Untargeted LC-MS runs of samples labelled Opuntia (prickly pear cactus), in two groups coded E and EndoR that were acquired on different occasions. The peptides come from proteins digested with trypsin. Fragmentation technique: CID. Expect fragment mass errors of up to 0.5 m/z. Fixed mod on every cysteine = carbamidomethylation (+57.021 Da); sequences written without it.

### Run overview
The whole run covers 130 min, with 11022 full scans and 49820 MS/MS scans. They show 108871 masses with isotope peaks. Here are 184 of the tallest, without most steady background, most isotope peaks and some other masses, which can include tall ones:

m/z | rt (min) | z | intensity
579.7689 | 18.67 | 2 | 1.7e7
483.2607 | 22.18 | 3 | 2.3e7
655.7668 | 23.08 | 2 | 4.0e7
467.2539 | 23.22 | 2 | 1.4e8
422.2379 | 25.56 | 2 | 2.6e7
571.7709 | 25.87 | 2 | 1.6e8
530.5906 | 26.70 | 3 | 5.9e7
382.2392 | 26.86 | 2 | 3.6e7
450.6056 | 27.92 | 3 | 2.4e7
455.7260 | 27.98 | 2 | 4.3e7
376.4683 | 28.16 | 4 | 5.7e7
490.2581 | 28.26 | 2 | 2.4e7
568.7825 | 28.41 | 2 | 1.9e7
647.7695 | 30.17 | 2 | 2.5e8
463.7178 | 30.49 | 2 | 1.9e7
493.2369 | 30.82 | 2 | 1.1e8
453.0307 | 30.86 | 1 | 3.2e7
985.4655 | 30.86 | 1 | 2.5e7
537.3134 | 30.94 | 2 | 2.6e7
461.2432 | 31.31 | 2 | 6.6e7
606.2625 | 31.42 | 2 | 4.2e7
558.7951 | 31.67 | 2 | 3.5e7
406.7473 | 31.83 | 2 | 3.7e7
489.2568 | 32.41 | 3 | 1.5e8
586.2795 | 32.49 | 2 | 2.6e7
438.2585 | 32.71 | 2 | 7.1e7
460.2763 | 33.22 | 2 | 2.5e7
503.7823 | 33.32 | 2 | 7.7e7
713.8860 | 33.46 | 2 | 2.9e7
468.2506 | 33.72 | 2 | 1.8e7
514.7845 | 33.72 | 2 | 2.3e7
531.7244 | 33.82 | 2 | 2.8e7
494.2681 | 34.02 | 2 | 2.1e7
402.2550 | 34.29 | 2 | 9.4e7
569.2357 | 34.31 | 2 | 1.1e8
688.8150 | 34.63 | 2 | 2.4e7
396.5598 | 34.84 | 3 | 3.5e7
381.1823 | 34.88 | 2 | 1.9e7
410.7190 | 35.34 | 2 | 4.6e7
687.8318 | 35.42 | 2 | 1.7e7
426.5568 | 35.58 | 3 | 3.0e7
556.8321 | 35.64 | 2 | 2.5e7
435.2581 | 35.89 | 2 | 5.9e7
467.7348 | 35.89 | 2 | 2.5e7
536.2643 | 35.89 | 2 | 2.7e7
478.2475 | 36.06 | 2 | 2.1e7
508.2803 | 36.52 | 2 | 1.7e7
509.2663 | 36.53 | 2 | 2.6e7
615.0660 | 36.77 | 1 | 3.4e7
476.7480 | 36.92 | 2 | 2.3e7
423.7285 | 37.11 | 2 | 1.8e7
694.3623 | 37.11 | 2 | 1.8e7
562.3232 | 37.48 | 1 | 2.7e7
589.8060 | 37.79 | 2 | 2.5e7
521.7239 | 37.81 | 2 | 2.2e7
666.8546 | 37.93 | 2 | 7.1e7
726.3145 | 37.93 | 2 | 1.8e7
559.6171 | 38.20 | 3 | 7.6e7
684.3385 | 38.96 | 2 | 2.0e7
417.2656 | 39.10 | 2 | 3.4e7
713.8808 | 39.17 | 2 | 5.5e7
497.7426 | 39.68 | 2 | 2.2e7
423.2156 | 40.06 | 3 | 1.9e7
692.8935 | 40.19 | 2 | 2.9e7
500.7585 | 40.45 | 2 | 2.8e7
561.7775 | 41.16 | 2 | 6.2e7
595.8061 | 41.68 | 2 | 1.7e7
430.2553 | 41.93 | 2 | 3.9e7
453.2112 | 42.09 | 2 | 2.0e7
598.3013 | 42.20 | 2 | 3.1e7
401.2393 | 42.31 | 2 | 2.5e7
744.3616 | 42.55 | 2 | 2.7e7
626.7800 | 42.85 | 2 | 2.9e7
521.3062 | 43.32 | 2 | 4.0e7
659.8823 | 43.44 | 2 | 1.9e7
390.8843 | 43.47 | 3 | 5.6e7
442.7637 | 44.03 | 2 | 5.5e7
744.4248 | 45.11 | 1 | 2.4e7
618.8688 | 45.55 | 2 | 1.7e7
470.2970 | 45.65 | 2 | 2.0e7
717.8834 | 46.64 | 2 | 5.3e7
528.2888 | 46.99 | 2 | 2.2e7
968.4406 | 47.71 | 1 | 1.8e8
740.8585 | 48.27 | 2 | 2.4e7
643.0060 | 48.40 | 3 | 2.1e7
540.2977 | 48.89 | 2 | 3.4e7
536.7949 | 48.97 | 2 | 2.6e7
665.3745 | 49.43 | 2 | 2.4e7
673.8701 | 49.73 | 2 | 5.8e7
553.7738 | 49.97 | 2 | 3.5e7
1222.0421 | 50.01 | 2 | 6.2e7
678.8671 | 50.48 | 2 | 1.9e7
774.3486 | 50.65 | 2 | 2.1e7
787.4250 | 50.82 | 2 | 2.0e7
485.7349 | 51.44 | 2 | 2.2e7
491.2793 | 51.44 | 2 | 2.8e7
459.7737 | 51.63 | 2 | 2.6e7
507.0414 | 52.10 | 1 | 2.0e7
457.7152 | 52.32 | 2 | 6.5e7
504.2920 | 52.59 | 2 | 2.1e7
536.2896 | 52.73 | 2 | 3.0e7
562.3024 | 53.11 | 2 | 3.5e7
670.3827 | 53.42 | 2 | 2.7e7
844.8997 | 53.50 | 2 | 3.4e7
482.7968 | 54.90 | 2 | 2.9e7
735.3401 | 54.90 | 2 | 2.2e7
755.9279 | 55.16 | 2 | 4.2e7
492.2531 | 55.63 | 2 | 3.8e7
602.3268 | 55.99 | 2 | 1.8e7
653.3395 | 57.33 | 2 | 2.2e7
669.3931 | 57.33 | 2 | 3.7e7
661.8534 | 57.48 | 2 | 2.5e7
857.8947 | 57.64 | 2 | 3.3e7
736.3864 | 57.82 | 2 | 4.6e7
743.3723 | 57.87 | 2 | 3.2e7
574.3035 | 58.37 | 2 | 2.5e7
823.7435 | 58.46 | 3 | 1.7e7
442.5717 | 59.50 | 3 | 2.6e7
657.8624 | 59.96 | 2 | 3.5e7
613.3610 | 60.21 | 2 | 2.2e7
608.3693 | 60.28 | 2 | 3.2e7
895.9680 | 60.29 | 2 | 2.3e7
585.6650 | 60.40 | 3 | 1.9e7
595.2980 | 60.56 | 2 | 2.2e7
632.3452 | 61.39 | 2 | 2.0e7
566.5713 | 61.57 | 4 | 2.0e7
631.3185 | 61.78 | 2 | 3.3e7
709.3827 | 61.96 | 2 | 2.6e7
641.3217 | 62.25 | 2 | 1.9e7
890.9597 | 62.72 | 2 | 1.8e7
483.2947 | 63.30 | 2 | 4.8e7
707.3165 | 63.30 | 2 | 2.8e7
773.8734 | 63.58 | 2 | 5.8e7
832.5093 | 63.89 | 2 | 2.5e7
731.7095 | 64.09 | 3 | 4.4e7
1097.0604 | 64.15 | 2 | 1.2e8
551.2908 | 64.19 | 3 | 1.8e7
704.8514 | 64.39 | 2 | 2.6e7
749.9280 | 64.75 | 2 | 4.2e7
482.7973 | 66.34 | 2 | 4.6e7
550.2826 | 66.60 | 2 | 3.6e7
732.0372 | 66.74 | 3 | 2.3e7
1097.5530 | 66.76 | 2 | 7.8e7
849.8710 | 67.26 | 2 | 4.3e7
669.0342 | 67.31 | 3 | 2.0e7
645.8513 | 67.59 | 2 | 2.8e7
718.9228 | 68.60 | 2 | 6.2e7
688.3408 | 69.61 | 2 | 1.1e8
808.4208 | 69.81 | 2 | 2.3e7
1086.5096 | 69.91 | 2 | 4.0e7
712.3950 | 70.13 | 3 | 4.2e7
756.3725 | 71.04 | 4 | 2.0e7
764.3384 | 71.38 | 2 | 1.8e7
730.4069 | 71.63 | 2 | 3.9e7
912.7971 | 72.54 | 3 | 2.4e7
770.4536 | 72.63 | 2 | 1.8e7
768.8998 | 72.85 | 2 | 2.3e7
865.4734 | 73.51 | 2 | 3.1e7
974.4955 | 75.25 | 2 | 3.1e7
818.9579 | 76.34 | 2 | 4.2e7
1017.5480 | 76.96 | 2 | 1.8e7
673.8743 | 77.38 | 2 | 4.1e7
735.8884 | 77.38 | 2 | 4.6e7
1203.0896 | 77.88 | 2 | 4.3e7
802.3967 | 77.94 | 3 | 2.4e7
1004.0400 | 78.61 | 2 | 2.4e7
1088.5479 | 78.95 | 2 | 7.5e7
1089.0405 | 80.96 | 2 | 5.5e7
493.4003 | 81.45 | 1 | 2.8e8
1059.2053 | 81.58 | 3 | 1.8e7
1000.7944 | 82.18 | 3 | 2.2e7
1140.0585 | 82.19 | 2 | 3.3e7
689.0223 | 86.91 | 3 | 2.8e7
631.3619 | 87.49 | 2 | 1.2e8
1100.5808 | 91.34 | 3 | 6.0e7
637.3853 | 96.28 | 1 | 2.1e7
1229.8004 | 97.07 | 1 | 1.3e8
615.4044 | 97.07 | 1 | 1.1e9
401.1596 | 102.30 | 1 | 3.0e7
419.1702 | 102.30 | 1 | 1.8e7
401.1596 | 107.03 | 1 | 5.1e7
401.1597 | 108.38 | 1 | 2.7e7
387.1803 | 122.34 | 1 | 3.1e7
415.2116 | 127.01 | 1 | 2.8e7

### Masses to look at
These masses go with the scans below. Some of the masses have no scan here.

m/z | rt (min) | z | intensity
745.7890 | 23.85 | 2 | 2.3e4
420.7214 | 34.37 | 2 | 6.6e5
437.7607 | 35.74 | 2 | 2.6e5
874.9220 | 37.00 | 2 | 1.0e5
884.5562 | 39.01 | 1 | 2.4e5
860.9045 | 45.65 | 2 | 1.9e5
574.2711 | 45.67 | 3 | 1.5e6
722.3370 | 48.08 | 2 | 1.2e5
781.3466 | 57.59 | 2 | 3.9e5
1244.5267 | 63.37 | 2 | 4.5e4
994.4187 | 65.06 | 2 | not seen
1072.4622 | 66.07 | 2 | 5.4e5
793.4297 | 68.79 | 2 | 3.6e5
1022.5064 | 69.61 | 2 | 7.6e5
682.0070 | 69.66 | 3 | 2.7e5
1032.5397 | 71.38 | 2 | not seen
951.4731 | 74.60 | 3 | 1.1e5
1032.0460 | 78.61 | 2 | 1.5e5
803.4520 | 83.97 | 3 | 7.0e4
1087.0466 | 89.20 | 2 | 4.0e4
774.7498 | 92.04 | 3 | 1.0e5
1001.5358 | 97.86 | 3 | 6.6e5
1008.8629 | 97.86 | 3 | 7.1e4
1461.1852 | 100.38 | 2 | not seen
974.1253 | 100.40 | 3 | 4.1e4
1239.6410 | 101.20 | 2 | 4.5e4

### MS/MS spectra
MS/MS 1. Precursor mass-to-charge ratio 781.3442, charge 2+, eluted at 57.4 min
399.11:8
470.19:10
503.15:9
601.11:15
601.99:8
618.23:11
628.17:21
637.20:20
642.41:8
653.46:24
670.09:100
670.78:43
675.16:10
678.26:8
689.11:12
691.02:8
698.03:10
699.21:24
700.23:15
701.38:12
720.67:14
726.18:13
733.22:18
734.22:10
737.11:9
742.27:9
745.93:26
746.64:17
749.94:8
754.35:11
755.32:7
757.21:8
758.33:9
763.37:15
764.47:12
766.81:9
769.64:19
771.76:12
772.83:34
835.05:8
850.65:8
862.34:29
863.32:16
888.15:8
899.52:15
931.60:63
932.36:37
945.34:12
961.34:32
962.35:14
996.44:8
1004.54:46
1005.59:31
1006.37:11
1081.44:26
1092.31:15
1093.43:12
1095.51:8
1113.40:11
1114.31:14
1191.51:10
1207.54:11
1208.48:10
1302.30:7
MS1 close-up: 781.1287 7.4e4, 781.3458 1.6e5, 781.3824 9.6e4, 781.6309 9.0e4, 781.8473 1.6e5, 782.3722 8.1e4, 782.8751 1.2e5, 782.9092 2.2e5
Interpreted peaks: 503.15 [y4+], 618.23 [y5+], 733.22 [y6+], 862.34 [y7+], 961.34 [y8+], 1092.31 [y9+], 1207.54 [y10+], 745.93 [y12++], 470.19 [b4+], 601.11 [b5+], 1302.30 [b11+], 734.22 [y6+ 13C], 863.32 [y7+ 13C], 962.35 [y8+ 13C], 1093.43 [y9+ 13C], 1208.48 [y10+ 13C]
Rank 1: APWDMVEDDNEIK - 99%

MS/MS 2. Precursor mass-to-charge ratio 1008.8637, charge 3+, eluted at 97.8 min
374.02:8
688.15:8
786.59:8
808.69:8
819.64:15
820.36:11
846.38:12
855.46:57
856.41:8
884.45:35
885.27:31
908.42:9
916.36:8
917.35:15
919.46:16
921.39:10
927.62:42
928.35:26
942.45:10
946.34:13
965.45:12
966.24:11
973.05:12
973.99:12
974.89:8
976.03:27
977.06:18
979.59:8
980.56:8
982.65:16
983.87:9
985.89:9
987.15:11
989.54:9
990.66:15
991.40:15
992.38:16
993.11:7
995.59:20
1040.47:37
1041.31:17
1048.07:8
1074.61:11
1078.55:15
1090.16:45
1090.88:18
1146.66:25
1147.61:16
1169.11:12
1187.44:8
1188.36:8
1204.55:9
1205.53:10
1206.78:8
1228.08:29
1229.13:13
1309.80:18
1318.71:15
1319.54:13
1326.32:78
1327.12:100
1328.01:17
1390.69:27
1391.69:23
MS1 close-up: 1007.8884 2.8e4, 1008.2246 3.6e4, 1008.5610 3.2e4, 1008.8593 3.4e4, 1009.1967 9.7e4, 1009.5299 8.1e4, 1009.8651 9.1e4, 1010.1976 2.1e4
Interpreted peaks: 1078.55 [y10+], 820.36 [y15++], 855.46 [y16++], 919.46 [y17++], 976.03 [y18++], 1040.47 [y19++], 1090.16 [y20++], 1146.66 [y21++], 1228.08 [y22++], 1326.32 [y24++], 374.02 [b3+], 846.38 [b7+], 1074.61 [b9+], 1187.44 [b10+], 973.99 [b17++], 1169.11 [b21++], 1318.71 [b24++], 927.62 [b8-H2O+], 1309.80 [b24-H2O++], 1390.69 [y13+ or y25++]
Rank 1: LMEPVYLVEIQAPEQALGGIYSVLNQK + a sodium ion in place of a proton (+21.982 Da) (site open) - 40%

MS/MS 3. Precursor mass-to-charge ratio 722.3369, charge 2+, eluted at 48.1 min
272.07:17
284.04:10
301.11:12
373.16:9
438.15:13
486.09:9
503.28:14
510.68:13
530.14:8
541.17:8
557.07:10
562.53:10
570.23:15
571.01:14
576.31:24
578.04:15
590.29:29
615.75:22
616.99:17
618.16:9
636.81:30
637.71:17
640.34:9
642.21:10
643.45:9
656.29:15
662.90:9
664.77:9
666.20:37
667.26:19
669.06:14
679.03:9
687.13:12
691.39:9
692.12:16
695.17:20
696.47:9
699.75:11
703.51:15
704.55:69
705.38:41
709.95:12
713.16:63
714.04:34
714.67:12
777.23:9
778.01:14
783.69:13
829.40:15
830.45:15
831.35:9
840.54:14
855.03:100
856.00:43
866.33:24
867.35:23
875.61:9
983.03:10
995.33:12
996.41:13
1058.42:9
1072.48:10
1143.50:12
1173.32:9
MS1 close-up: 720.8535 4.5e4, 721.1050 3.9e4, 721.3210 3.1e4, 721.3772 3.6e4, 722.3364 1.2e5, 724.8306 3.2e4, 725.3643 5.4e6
Interpreted peaks: 503.28 [y5+], 666.20 [y6+], 866.33 [y8+], 995.33 [y9+], 578.04 [b5+], 679.03 [b6+], 713.16 [parent-H2O++], 667.26 [y6+ 13C]
Rank 1: TTDMETVYDLGAK - 55%; alternatively TTDMETVYELGGK - 35%
More than one sequence is compatible with the scan.

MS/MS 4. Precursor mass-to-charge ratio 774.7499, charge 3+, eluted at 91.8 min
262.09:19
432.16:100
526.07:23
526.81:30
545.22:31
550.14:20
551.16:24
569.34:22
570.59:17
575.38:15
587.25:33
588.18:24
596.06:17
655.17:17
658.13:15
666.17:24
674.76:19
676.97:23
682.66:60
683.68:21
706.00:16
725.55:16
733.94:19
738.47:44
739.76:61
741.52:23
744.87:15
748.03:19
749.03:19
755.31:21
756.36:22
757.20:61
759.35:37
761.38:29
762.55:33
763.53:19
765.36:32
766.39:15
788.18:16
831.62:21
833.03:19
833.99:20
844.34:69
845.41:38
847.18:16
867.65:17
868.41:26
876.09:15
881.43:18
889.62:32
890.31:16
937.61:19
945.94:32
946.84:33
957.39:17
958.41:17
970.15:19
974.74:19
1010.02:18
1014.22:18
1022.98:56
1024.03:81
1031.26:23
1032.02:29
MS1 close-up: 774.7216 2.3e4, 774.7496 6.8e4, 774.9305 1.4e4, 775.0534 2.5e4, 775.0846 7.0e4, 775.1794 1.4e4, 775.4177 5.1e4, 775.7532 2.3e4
Interpreted peaks: 262.09 [y2+], 432.16 [y4+], 545.22 [y5+], 844.34 [y8+], 957.39 [y9+], 738.47 [y13++], 868.41 [y15++], 587.25 [b5+], 847.18 [b7+], 739.76 [b12++], 833.03 [b14++], 889.62 [b15++], 945.94 [b16++], 974.74 [b17++], 1031.26 [b18++], 759.35 [b13-H2O++], 845.41 [y8+ 13C]
Rank 1: VDDKEFLYLNQLGEILGLSR - 98%

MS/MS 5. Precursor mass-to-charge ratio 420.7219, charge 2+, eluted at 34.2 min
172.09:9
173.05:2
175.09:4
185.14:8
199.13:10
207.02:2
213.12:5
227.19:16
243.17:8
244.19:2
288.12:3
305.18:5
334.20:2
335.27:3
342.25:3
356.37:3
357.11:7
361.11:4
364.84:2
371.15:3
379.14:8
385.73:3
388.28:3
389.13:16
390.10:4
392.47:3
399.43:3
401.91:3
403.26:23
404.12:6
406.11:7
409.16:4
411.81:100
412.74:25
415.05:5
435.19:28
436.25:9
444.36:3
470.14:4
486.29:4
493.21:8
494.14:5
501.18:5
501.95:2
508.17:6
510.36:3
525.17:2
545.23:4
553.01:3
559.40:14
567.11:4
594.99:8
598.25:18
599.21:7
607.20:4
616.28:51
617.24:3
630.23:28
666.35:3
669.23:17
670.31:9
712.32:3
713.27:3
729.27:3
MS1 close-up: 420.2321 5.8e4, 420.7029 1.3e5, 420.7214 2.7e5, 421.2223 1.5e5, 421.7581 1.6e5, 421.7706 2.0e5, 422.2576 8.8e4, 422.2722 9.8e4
Interpreted peaks: 175.09 [y1+], 288.12 [y2+], 435.19 [y3+], 598.25 [y4+], 669.23 [y5+], 172.09 [b2+], 243.17 [b3+], 406.11 [b4+], 666.35 [b6+], 389.13 [b4-NH3+], 411.81 [parent-H2O++], 390.10 [b4-NH3+ 13C], 436.25 [y3+ 13C], 599.21 [y4+ 13C], 670.31 [y5+ 13C]
Rank 1: GNAYFLR - 85%; alternatively GNAYFIR - 15%
These differ only by I and L, which have the same mass.

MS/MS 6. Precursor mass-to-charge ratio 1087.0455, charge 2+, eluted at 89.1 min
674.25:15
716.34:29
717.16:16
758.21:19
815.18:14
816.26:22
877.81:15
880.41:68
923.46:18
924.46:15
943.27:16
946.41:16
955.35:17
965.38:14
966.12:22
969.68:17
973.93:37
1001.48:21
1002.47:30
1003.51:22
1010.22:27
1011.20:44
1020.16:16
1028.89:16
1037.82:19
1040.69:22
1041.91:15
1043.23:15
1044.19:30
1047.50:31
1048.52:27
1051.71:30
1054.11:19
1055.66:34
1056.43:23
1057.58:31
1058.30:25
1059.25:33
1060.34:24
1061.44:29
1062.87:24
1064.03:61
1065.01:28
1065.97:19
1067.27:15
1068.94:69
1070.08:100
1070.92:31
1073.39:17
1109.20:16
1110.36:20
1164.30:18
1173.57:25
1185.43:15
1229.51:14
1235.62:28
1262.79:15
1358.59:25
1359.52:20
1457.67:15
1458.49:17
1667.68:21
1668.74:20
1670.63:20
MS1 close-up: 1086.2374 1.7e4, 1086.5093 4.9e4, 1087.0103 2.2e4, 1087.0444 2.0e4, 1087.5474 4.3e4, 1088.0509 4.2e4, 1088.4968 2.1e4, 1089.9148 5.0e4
Interpreted peaks: 1001.48 [y8+], 1229.51 [y10+], 1667.68 [y14+], 1059.25 [b10+], 716.34 [b7+ or y6+], 815.18 [y7+ or b8+], 1358.59 [y11+ or b12+], 1457.67 [y12+ or b13+], 1060.34 [b10+ 13C], 1668.74 [y14+ 13C]
Rank 1: VYGVSPIVEDIWVYGDSFK - 90%

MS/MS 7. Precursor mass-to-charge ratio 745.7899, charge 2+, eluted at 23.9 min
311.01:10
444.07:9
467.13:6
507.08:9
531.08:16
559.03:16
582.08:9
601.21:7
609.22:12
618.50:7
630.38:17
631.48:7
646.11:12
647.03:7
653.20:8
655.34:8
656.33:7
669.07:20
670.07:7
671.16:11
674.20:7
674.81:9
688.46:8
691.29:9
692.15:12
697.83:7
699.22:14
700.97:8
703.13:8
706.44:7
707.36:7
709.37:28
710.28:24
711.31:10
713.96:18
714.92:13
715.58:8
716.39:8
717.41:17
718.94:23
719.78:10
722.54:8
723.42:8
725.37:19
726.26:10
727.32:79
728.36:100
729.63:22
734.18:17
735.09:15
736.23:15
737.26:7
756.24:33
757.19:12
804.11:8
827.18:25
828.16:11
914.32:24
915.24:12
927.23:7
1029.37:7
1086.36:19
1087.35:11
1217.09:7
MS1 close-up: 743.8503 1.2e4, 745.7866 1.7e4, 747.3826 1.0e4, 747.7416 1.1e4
Interpreted peaks: 467.13 [y3+], 582.08 [y4+], 669.07 [y5+], 756.24 [y6+], 827.18 [y7+], 914.32 [y8+], 1029.37 [y9+], 1086.36 [y10+], 609.22 [y11++], 444.07 [b5-H2O+], 559.03 [b6-H2O+], 646.11 [b7-H2O+], 804.11 [b9-H2O+], 670.07 [y5+ 13C], 757.19 [y6+ 13C], 828.16 [y7+ 13C], 915.24 [y8+ 13C], 1087.35 [y10+ 13C]
Rank 1: EGSMGDSASSDYER - 99%

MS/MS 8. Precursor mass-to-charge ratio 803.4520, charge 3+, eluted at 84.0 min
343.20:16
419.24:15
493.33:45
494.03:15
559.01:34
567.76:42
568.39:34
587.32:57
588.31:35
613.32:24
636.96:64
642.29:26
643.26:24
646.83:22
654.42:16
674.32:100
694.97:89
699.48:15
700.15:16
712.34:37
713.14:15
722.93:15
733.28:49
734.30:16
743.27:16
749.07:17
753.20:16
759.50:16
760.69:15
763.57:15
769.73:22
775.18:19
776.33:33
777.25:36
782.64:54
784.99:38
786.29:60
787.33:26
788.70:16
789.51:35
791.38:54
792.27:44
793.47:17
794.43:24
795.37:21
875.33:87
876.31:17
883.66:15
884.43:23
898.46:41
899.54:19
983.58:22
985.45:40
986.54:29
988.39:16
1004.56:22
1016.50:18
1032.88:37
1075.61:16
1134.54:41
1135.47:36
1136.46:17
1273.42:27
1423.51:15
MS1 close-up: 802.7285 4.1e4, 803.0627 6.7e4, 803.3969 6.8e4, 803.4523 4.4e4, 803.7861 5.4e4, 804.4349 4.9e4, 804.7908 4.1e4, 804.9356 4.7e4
Interpreted peaks: 642.29 [y6+], 789.51 [y7+], 985.45 [y9+], 493.33 [y9++], 559.01 [y10++], 898.46 [y16++], 983.58 [y18++], 1032.88 [y19++], 613.32 [b6+], 646.83 [b12++], 712.34 [b13++], 884.43 [b16++], 986.54 [y9+ 13C]
Rank 1: LVMVGLPDKPLEMPVFPLVTGR - 90%

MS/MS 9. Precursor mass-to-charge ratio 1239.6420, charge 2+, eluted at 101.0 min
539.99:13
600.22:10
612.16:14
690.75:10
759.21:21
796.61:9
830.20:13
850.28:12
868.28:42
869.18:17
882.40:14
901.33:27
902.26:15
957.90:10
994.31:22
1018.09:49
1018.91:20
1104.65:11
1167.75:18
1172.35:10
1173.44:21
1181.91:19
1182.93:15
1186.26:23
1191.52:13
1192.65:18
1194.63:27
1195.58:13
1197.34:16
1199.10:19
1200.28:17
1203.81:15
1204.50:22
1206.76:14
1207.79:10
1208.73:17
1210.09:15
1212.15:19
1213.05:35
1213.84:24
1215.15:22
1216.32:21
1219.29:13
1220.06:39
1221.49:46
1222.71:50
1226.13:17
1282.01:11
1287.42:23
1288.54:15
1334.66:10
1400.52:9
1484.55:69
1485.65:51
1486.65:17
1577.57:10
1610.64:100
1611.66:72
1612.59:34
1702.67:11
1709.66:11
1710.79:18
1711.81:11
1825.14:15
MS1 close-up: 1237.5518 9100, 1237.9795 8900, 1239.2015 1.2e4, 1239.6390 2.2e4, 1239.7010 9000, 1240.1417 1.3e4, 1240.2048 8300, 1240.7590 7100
Interpreted peaks: 612.16 [y6+], 759.21 [y7+], 830.20 [y8+], 901.33 [y9+], 1172.35 [y12+], 1287.42 [y13+], 1400.52 [y14+], 1610.64 [y16+], 1709.66 [y17+], 1018.09 [y20++], 1181.91 [y23++], 868.28 [b8+], 1191.52 [b11+], 1577.57 [b15+], 850.28 [b8-H2O+], 1173.44 [b11-H2O+], 1702.67 [b17-NH3+], 869.18 [b8+ 13C], 902.26 [y9+ 13C], 1611.66 [y16+ 13C]
Rank 1: DLSQPIDVPLLDATVAAFYGTGSK - 99%

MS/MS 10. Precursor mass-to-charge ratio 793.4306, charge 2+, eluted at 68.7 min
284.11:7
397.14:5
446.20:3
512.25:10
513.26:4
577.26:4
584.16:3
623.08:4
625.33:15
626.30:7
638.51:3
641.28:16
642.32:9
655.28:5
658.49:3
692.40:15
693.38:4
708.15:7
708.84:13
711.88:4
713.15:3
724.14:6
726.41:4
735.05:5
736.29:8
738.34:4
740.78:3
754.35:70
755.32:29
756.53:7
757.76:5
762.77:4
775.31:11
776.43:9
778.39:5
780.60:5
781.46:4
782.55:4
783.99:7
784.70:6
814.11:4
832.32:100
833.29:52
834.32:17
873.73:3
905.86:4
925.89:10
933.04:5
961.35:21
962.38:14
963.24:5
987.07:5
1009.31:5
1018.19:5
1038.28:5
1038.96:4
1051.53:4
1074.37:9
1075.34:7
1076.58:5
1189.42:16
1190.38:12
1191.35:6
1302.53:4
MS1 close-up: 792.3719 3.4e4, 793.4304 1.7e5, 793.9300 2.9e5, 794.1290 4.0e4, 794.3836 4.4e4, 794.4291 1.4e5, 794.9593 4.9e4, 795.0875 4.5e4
Interpreted peaks: 446.20 [y4+], 577.26 [y5+], 832.32 [y8+], 961.35 [y9+], 1074.37 [y10+], 1189.42 [y11+], 1302.53 [y12+], 708.84 [y13++], 284.11 [b3+], 397.14 [b4+], 512.25 [b5+], 625.33 [b6+], 754.35 [b7+], 736.29 [b7-H2O+], 513.26 [b5+ 13C], 626.30 [b6+ 13C], 755.32 [b7+ 13C], 833.29 [y8+ 13C], 962.38 [y9+ 13C], 1075.34 [y10+ 13C], 1190.38 [y11+ 13C]
Rank 1: AVLIDLEPGTMDALK - 99%

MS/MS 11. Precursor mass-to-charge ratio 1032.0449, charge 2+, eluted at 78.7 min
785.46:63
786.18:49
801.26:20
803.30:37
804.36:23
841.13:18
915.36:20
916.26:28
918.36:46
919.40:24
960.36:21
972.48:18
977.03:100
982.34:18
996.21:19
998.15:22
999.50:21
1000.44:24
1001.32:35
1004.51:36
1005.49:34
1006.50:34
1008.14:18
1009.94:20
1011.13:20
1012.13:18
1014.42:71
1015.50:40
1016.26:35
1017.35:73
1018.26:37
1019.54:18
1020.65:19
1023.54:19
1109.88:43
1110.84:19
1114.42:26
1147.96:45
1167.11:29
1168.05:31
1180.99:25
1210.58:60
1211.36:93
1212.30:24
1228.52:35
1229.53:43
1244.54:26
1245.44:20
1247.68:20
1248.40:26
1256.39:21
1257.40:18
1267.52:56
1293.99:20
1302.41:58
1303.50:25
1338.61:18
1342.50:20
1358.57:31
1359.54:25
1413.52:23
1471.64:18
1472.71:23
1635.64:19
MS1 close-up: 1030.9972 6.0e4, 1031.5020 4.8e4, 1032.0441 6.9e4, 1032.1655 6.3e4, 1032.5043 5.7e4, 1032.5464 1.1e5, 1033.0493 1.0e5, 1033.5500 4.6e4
Interpreted peaks: 803.30 [y9+], 918.36 [y10+], 1017.35 [y11+], 1244.54 [y13+], 1358.57 [y14+], 1471.64 [y15+], 999.50 [y11-H2O+], 1000.44 [y11-NH3+], 801.26 [b7-H2O+], 915.36 [b8-H2O+], 916.26 [b8-NH3+], 804.36 [y9+ 13C], 919.40 [y10+ 13C], 1018.26 [y11+ 13C], 1245.44 [y13+ 13C], 1359.54 [y14+ 13C]
Rank 1: TPMVYLNNIVDGSVASIAAK - 90%

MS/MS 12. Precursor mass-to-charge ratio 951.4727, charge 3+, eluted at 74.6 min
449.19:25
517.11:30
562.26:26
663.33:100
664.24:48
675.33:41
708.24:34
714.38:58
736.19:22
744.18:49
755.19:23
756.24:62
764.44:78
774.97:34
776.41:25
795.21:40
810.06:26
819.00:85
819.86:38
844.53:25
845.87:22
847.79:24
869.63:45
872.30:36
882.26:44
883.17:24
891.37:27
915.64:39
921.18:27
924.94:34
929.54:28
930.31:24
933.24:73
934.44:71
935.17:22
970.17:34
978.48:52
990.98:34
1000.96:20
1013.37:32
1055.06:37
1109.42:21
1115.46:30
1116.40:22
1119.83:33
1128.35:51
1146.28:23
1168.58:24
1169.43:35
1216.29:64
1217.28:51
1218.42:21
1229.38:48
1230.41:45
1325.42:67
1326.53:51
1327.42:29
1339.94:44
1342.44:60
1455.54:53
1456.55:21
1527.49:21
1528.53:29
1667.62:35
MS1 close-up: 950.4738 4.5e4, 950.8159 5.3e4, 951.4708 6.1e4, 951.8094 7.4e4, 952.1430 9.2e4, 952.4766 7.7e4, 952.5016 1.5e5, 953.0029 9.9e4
Interpreted peaks: 517.11 [y4+], 744.18 [y6+], 872.30 [y7+], 1115.46 [y9+], 1325.42 [y11+], 663.33 [y11++], 819.00 [y14++], 1216.29 [b10+], 1527.49 [b13+], 764.44 [b13++], 869.63 [b15++], 990.98 [b17++], 1055.06 [b18++], 1168.58 [b20++], 1339.94 [b23++], 755.19 [b13-H2O++], 845.87 [y15-NH3++ or y15-H2O++], 1116.40 [y9+ 13C], 1217.28 [b10+ 13C], 1326.53 [y11+ 13C]
Rank 1: AYMKPEYFDAPLTPLGWQQVDNLR - 90%

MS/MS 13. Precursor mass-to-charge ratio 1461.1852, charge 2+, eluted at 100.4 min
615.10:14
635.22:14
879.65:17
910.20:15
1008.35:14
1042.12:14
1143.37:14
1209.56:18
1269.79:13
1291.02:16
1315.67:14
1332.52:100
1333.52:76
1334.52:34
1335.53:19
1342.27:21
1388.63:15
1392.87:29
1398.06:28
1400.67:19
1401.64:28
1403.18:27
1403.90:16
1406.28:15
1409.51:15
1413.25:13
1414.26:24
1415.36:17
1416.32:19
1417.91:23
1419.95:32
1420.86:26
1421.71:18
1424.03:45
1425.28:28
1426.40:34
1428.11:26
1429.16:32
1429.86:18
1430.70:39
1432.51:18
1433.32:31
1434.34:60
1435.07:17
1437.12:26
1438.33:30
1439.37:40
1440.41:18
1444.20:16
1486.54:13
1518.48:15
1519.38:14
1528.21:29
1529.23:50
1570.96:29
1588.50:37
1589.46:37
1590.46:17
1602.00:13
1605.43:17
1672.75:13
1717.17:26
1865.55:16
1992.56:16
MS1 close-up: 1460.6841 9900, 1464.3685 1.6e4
Interpreted peaks: 635.22 [y5+], 879.65 [y7+], 1008.35 [y8+], 1332.52 [y11+], 1518.48 [y13+], 1315.67 [b11+], 1588.50 [b14+], 1333.52 [y11+ 13C], 1519.38 [y13+ 13C], 1589.46 [b14+ 13C]
Rank 1: TEDLWAVLEEESGEPVQELMNSWTK isolated at M+1 - 75%

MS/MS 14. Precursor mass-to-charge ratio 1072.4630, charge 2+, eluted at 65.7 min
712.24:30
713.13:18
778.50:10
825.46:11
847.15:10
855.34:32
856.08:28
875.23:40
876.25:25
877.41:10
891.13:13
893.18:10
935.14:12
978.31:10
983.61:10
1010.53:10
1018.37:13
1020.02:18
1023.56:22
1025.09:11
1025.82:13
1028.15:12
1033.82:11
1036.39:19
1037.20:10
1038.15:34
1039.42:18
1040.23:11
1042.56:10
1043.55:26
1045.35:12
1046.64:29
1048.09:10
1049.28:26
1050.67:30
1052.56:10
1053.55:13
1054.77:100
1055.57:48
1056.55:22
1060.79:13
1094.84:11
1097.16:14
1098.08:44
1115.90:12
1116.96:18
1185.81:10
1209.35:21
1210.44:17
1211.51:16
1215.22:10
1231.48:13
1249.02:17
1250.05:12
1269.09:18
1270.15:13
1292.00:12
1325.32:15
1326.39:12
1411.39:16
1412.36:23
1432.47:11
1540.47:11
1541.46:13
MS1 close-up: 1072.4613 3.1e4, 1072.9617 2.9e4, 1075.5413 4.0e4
Interpreted peaks: 712.24 [y5+], 875.23 [y6+], 1038.15 [y7+], 1209.35 [y9+], 1411.39 [y11+], 1540.47 [y12+], 1432.47 [b12+], 713.13 [y5+ 13C], 876.25 [y6+ 13C], 1210.44 [y9+ 13C]
Rank 1: VFDLEESDGNYYCEYIK - 90%

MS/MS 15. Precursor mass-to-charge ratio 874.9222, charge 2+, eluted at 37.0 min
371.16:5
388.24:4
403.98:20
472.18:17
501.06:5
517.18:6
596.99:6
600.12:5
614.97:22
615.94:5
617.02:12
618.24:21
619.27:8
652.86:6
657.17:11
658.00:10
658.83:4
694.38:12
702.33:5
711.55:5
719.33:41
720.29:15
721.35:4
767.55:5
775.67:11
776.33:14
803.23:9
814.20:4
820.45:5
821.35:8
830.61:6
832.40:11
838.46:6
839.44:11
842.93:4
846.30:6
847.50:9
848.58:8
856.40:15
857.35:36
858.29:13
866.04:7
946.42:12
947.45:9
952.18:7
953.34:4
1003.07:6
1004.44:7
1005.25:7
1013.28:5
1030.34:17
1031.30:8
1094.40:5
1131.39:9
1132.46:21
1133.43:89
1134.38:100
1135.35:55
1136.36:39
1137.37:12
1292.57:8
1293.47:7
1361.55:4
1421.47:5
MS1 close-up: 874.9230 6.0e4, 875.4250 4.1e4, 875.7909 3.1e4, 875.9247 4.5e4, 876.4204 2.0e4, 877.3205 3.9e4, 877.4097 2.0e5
Interpreted peaks: 388.24 [y3+], 517.18 [y4+], 618.24 [y5+], 719.33 [y6+], 832.40 [y7+], 946.42 [y8+], 1132.46 [y10+], 1292.57 [y11+], 1421.47 [y12+], 775.67 [y13++], 617.02 [b5+], 803.23 [b7+], 1030.34 [b9+], 1131.39 [b10+], 1361.55 [b12+], 371.16 [y3-NH3+], 657.17 [b6-NH3+], 1013.28 [b9-NH3+], 619.27 [y5+ 13C], 720.29 [y6+ 13C], 947.45 [y8+ 13C], 1031.30 [b9+ 13C], 1293.47 [y11+ 13C]
Rank 1: VVEECGENITTEQLK - 99%

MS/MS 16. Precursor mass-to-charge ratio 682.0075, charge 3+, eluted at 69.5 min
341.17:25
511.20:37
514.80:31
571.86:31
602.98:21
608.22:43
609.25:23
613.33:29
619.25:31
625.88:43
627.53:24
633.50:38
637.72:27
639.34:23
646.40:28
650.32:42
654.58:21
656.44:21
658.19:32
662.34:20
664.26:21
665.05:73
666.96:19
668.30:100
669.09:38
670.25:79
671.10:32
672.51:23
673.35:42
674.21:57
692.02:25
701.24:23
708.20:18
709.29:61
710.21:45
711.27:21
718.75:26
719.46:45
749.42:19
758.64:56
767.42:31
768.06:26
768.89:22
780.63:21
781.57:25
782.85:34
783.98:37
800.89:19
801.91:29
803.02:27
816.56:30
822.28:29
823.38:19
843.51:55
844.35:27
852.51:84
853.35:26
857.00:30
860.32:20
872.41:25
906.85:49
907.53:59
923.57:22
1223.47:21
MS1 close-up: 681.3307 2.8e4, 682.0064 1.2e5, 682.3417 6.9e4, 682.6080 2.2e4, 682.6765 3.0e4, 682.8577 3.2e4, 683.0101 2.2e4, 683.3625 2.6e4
Interpreted peaks: 608.22 [y5+], 709.29 [y6+], 822.28 [y7+], 767.42 [y13++], 852.51 [y15++], 341.17 [b4+], 511.20 [b6+], 674.21 [b7+], 668.30 [b13++], 718.75 [b14++], 857.00 [b16++], 602.98 [b12-H2O++], 609.25 [y5+ 13C], 823.38 [y7+ 13C]
Rank 1: GALVGLYQDSSMLTFEGQK - 90%

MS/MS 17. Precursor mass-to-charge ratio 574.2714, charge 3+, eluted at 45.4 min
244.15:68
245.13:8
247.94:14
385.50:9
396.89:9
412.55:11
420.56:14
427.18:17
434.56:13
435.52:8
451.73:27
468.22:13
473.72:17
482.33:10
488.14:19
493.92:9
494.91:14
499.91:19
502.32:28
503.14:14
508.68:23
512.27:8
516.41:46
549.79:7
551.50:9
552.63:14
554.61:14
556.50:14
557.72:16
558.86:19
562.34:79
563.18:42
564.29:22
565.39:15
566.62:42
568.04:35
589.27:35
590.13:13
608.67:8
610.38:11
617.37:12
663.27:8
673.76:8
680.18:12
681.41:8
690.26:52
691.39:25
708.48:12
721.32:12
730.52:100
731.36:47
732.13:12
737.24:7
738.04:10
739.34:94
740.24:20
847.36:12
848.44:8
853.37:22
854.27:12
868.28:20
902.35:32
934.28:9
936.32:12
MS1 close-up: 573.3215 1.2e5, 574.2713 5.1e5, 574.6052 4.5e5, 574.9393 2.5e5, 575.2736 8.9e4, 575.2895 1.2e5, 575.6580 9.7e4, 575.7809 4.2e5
Interpreted peaks: 244.15 [y2+], 488.14 [y4+], 589.27 [y5+], 690.26 [y6+], 853.37 [y7+], 427.18 [y7++], 737.24 [b7+], 868.28 [b8+], 516.41 [b9++], 566.62 [b10++], 617.37 [b11++], 739.34 [b13++], 557.72 [b10-H2O++], 730.52 [b13-H2O++], 590.13 [y5+ 13C], 691.39 [y6+ 13C], 854.27 [y7+ 13C]
Rank 1: VSHGWLGMYTTQ(deam)DPK - 95%

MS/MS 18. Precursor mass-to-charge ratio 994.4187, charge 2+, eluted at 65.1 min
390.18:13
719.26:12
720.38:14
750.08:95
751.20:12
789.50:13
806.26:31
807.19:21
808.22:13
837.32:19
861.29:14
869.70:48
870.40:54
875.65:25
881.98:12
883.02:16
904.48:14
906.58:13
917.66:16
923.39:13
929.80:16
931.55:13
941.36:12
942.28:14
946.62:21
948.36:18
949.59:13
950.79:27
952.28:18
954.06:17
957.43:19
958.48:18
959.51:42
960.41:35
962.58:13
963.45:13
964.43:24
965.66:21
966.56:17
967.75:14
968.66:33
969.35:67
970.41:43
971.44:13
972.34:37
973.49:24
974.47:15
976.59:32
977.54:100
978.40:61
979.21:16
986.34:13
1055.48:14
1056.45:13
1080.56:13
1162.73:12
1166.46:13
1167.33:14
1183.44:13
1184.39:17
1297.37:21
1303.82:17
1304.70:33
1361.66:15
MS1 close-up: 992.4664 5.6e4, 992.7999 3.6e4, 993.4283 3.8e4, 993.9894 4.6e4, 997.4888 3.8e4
Interpreted peaks: no assignments
Rank 1: no reliable match

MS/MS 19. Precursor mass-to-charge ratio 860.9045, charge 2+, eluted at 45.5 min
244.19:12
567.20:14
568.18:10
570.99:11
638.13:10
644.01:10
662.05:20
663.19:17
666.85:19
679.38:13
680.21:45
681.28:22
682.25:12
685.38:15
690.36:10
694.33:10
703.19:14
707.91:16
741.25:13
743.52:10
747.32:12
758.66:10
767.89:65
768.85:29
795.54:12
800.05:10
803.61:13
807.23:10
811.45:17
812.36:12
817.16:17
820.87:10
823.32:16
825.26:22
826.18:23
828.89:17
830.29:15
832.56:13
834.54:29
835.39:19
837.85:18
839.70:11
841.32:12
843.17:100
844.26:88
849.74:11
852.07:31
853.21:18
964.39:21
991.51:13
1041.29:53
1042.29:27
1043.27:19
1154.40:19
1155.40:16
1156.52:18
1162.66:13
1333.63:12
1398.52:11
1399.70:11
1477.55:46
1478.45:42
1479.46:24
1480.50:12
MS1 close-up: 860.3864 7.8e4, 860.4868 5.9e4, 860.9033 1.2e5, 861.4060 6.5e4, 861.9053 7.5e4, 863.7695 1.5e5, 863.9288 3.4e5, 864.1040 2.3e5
Interpreted peaks: 244.19 [y2+], 1041.29 [y9+], 1154.40 [y10+], 767.89 [y13++], 811.45 [y14++], 567.20 [b5+], 680.21 [b6+], 1477.55 [b13+], 690.36 [y12-H2O++ or y6+], 852.07 [parent-H2O++], 681.28 [b6+ 13C], 1042.29 [y9+ 13C], 1155.40 [y10+ 13C], 1478.45 [b13+ 13C]
Rank 1: VSHGWLGMYTTQ(deam)DPK - 95%

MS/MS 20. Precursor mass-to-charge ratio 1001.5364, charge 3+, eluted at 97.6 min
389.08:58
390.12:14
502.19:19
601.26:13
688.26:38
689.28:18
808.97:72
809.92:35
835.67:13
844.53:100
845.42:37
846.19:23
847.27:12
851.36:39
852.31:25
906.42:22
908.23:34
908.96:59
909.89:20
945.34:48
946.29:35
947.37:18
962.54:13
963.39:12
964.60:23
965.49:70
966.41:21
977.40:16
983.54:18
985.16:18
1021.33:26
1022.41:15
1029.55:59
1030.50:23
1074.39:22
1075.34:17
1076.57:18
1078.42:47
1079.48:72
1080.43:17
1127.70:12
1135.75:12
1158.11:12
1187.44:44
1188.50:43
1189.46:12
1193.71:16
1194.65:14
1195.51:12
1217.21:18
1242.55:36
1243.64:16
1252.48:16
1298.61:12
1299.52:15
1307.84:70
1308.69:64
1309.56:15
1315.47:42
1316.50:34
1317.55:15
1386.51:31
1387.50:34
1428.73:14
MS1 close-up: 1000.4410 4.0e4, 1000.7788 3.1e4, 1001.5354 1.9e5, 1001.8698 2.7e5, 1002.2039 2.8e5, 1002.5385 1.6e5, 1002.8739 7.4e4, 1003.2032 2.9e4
Interpreted peaks: 389.08 [y3+], 502.19 [y4+], 601.26 [y5+], 688.26 [y6+], 851.36 [y7+], 1021.33 [y9+], 1078.42 [y10+], 808.97 [y15++], 844.53 [y16++], 908.96 [y17++], 965.49 [y18++], 1029.55 [y19++], 1079.48 [y20++], 1135.75 [y21++], 1217.21 [y22++], 945.34 [b8+], 1074.39 [b9+], 1187.44 [b10+], 1386.51 [b12+], 906.42 [b16++], 1076.57 [b20++], 1158.11 [b21++], 1307.84 [b24++], 1428.73 [b26++], 1298.61 [b24-H2O++ or b11-NH3+], 1315.47 [b11+ or y24++], 390.12 [y3+ 13C], 689.28 [y6+ 13C], 852.31 [y7+ 13C], 946.29 [b8+ 13C], 1022.41 [y9+ 13C], 1075.34 [b9+ 13C]
Rank 1: LMEPVYLVEIQAPEQALGGIYSVLNQK - 99%

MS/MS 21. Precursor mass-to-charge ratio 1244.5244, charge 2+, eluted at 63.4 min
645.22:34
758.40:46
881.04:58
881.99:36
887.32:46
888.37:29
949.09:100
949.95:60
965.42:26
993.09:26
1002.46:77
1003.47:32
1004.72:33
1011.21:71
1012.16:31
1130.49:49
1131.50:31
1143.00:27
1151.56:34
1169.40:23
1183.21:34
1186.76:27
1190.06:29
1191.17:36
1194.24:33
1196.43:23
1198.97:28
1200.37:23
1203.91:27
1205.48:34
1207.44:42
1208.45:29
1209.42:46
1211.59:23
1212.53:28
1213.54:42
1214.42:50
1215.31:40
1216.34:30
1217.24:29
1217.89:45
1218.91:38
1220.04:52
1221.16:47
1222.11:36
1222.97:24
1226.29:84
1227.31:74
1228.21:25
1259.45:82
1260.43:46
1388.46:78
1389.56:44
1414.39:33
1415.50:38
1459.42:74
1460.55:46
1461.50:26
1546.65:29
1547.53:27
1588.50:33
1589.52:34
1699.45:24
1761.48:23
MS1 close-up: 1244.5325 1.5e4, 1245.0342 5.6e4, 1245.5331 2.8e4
Interpreted peaks: 645.22 [y5+], 758.40 [y6+], 887.32 [y7+], 1002.46 [y8+], 1130.49 [y9+], 1259.45 [y10+], 1388.46 [y11+], 1459.42 [y12+], 1588.50 [y13+], 1151.56 [y19++], 1011.21 [b9-H2O+], 888.37 [y7+ 13C], 1003.47 [y8+ 13C], 1012.16 [b9-H2O+ 13C], 1131.50 [y9+ 13C], 1260.43 [y10+ 13C], 1389.56 [y11+ 13C], 1460.55 [y12+ 13C], 1589.52 [y13+ 13C]
Rank 1: EGPDEEDQEAEEQDEIEEIVR - 99%

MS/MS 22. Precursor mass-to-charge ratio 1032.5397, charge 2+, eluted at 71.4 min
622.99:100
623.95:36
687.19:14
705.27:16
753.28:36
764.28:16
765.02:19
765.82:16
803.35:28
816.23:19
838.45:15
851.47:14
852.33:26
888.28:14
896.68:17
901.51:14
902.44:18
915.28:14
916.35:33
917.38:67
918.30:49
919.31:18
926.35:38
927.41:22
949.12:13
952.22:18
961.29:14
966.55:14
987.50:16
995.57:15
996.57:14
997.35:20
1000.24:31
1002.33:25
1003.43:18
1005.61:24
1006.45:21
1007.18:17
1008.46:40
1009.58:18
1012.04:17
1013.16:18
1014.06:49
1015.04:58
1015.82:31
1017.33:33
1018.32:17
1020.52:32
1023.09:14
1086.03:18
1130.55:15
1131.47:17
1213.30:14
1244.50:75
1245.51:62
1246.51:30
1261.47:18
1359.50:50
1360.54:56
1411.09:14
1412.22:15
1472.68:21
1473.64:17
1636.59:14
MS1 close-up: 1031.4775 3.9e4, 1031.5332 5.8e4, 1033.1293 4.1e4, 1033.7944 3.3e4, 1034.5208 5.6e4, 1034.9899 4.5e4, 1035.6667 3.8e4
Relative to scan 11, the neutral mass is about 0.99 Da heavier. Recurring here: that scan's y9+, y10+ and y11+.
Interpreted peaks: 803.35 [y9+], 918.30 [y10+], 1017.33 [y11+], 1130.55 [y12+], 1245.51 [y13+], 1359.50 [y14+], 1472.68 [y15+], 705.27 [b6+], 1261.47 [b11+], 687.19 [b6-H2O+], 916.35 [b8-H2O+], 919.31 [y10+ 13C], 1018.32 [y11+ 13C], 1246.51 [y13+ 13C], 1473.64 [y15+ 13C]
Rank 1: TPMVYLNN(deam)IVDGSVASIAAK - 55%; alternatively TPMVYLN(deam)NIVDGSVASIAAK - 25%
Same sequence; the site is what is uncertain.

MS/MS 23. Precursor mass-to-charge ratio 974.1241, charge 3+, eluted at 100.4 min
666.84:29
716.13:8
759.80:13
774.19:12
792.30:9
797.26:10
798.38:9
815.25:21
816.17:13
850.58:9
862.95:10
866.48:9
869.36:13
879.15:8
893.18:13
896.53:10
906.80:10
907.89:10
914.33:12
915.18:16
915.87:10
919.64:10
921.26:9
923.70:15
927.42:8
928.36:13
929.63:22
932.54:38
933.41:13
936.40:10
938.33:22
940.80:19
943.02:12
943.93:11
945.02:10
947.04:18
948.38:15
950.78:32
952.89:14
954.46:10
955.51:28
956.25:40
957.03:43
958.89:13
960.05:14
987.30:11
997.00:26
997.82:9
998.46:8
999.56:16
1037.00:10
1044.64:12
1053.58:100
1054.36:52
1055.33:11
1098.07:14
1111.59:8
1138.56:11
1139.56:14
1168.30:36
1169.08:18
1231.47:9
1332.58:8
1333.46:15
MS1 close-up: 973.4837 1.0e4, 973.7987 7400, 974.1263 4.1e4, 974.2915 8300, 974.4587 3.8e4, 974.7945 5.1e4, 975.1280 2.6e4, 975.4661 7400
Interpreted peaks: 1332.58 [y11+], 759.80 [y13++], 932.54 [y16++], 997.00 [y17++], 1053.58 [y18++], 1138.56 [y20++], 815.25 [b7+], 928.36 [b8+], 893.18 [b16++], 957.03 [b17++], 816.17 [b7+ 13C]
Rank 1: TEDLWAVLEEESGEPVQELMNSWTK - 90%

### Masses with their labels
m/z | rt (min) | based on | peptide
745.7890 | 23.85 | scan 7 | EGSMGDSASSDYER
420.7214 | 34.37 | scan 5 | GNAYFLR
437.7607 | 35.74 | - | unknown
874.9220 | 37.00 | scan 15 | VVEECGENITTEQLK
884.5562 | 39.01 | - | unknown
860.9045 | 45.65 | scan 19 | VSHGWLGMYTTQ(deam)DPK
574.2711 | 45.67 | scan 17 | VSHGWLGMYTTQ(deam)DPK
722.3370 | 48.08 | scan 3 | TTDMETVYDLGAK (uncertain)
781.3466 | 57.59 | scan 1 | APWDMVEDDNEIK
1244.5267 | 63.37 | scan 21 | EGPDEEDQEAEEQDEIEEIVR
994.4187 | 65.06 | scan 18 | unknown
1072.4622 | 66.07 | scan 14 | VFDLEESDGNYYCEYIK
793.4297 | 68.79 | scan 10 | AVLIDLEPGTMDALK
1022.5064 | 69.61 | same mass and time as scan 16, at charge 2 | GALVGLYQDSSMLTFEGQK
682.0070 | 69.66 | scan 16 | GALVGLYQDSSMLTFEGQK
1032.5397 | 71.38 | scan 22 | TPMVYLNN(deam)IVDGSVASIAAK (uncertain)
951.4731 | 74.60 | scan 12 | AYMKPEYFDAPLTPLGWQQVDNLR
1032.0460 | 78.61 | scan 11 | TPMVYLNNIVDGSVASIAAK
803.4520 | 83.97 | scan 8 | LVMVGLPDKPLEMPVFPLVTGR
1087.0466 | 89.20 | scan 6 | VYGVSPIVEDIWVYGDSFK
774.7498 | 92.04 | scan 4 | VDDKEFLYLNQLGEILGLSR
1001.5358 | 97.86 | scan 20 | LMEPVYLVEIQAPEQALGGIYSVLNQK
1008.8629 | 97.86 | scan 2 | LMEPVYLVEIQAPEQALGGIYSVLNQK plus a sodium ion in place of a proton (+21.982 Da), site not determined (only a guess)
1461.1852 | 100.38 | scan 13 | TEDLWAVLEEESGEPVQELMNSWTK isolated at M+1 (uncertain)
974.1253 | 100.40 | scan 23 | TEDLWAVLEEESGEPVQELMNSWTK
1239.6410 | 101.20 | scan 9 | DLSQPIDVPLLDATVAAFYGTGSK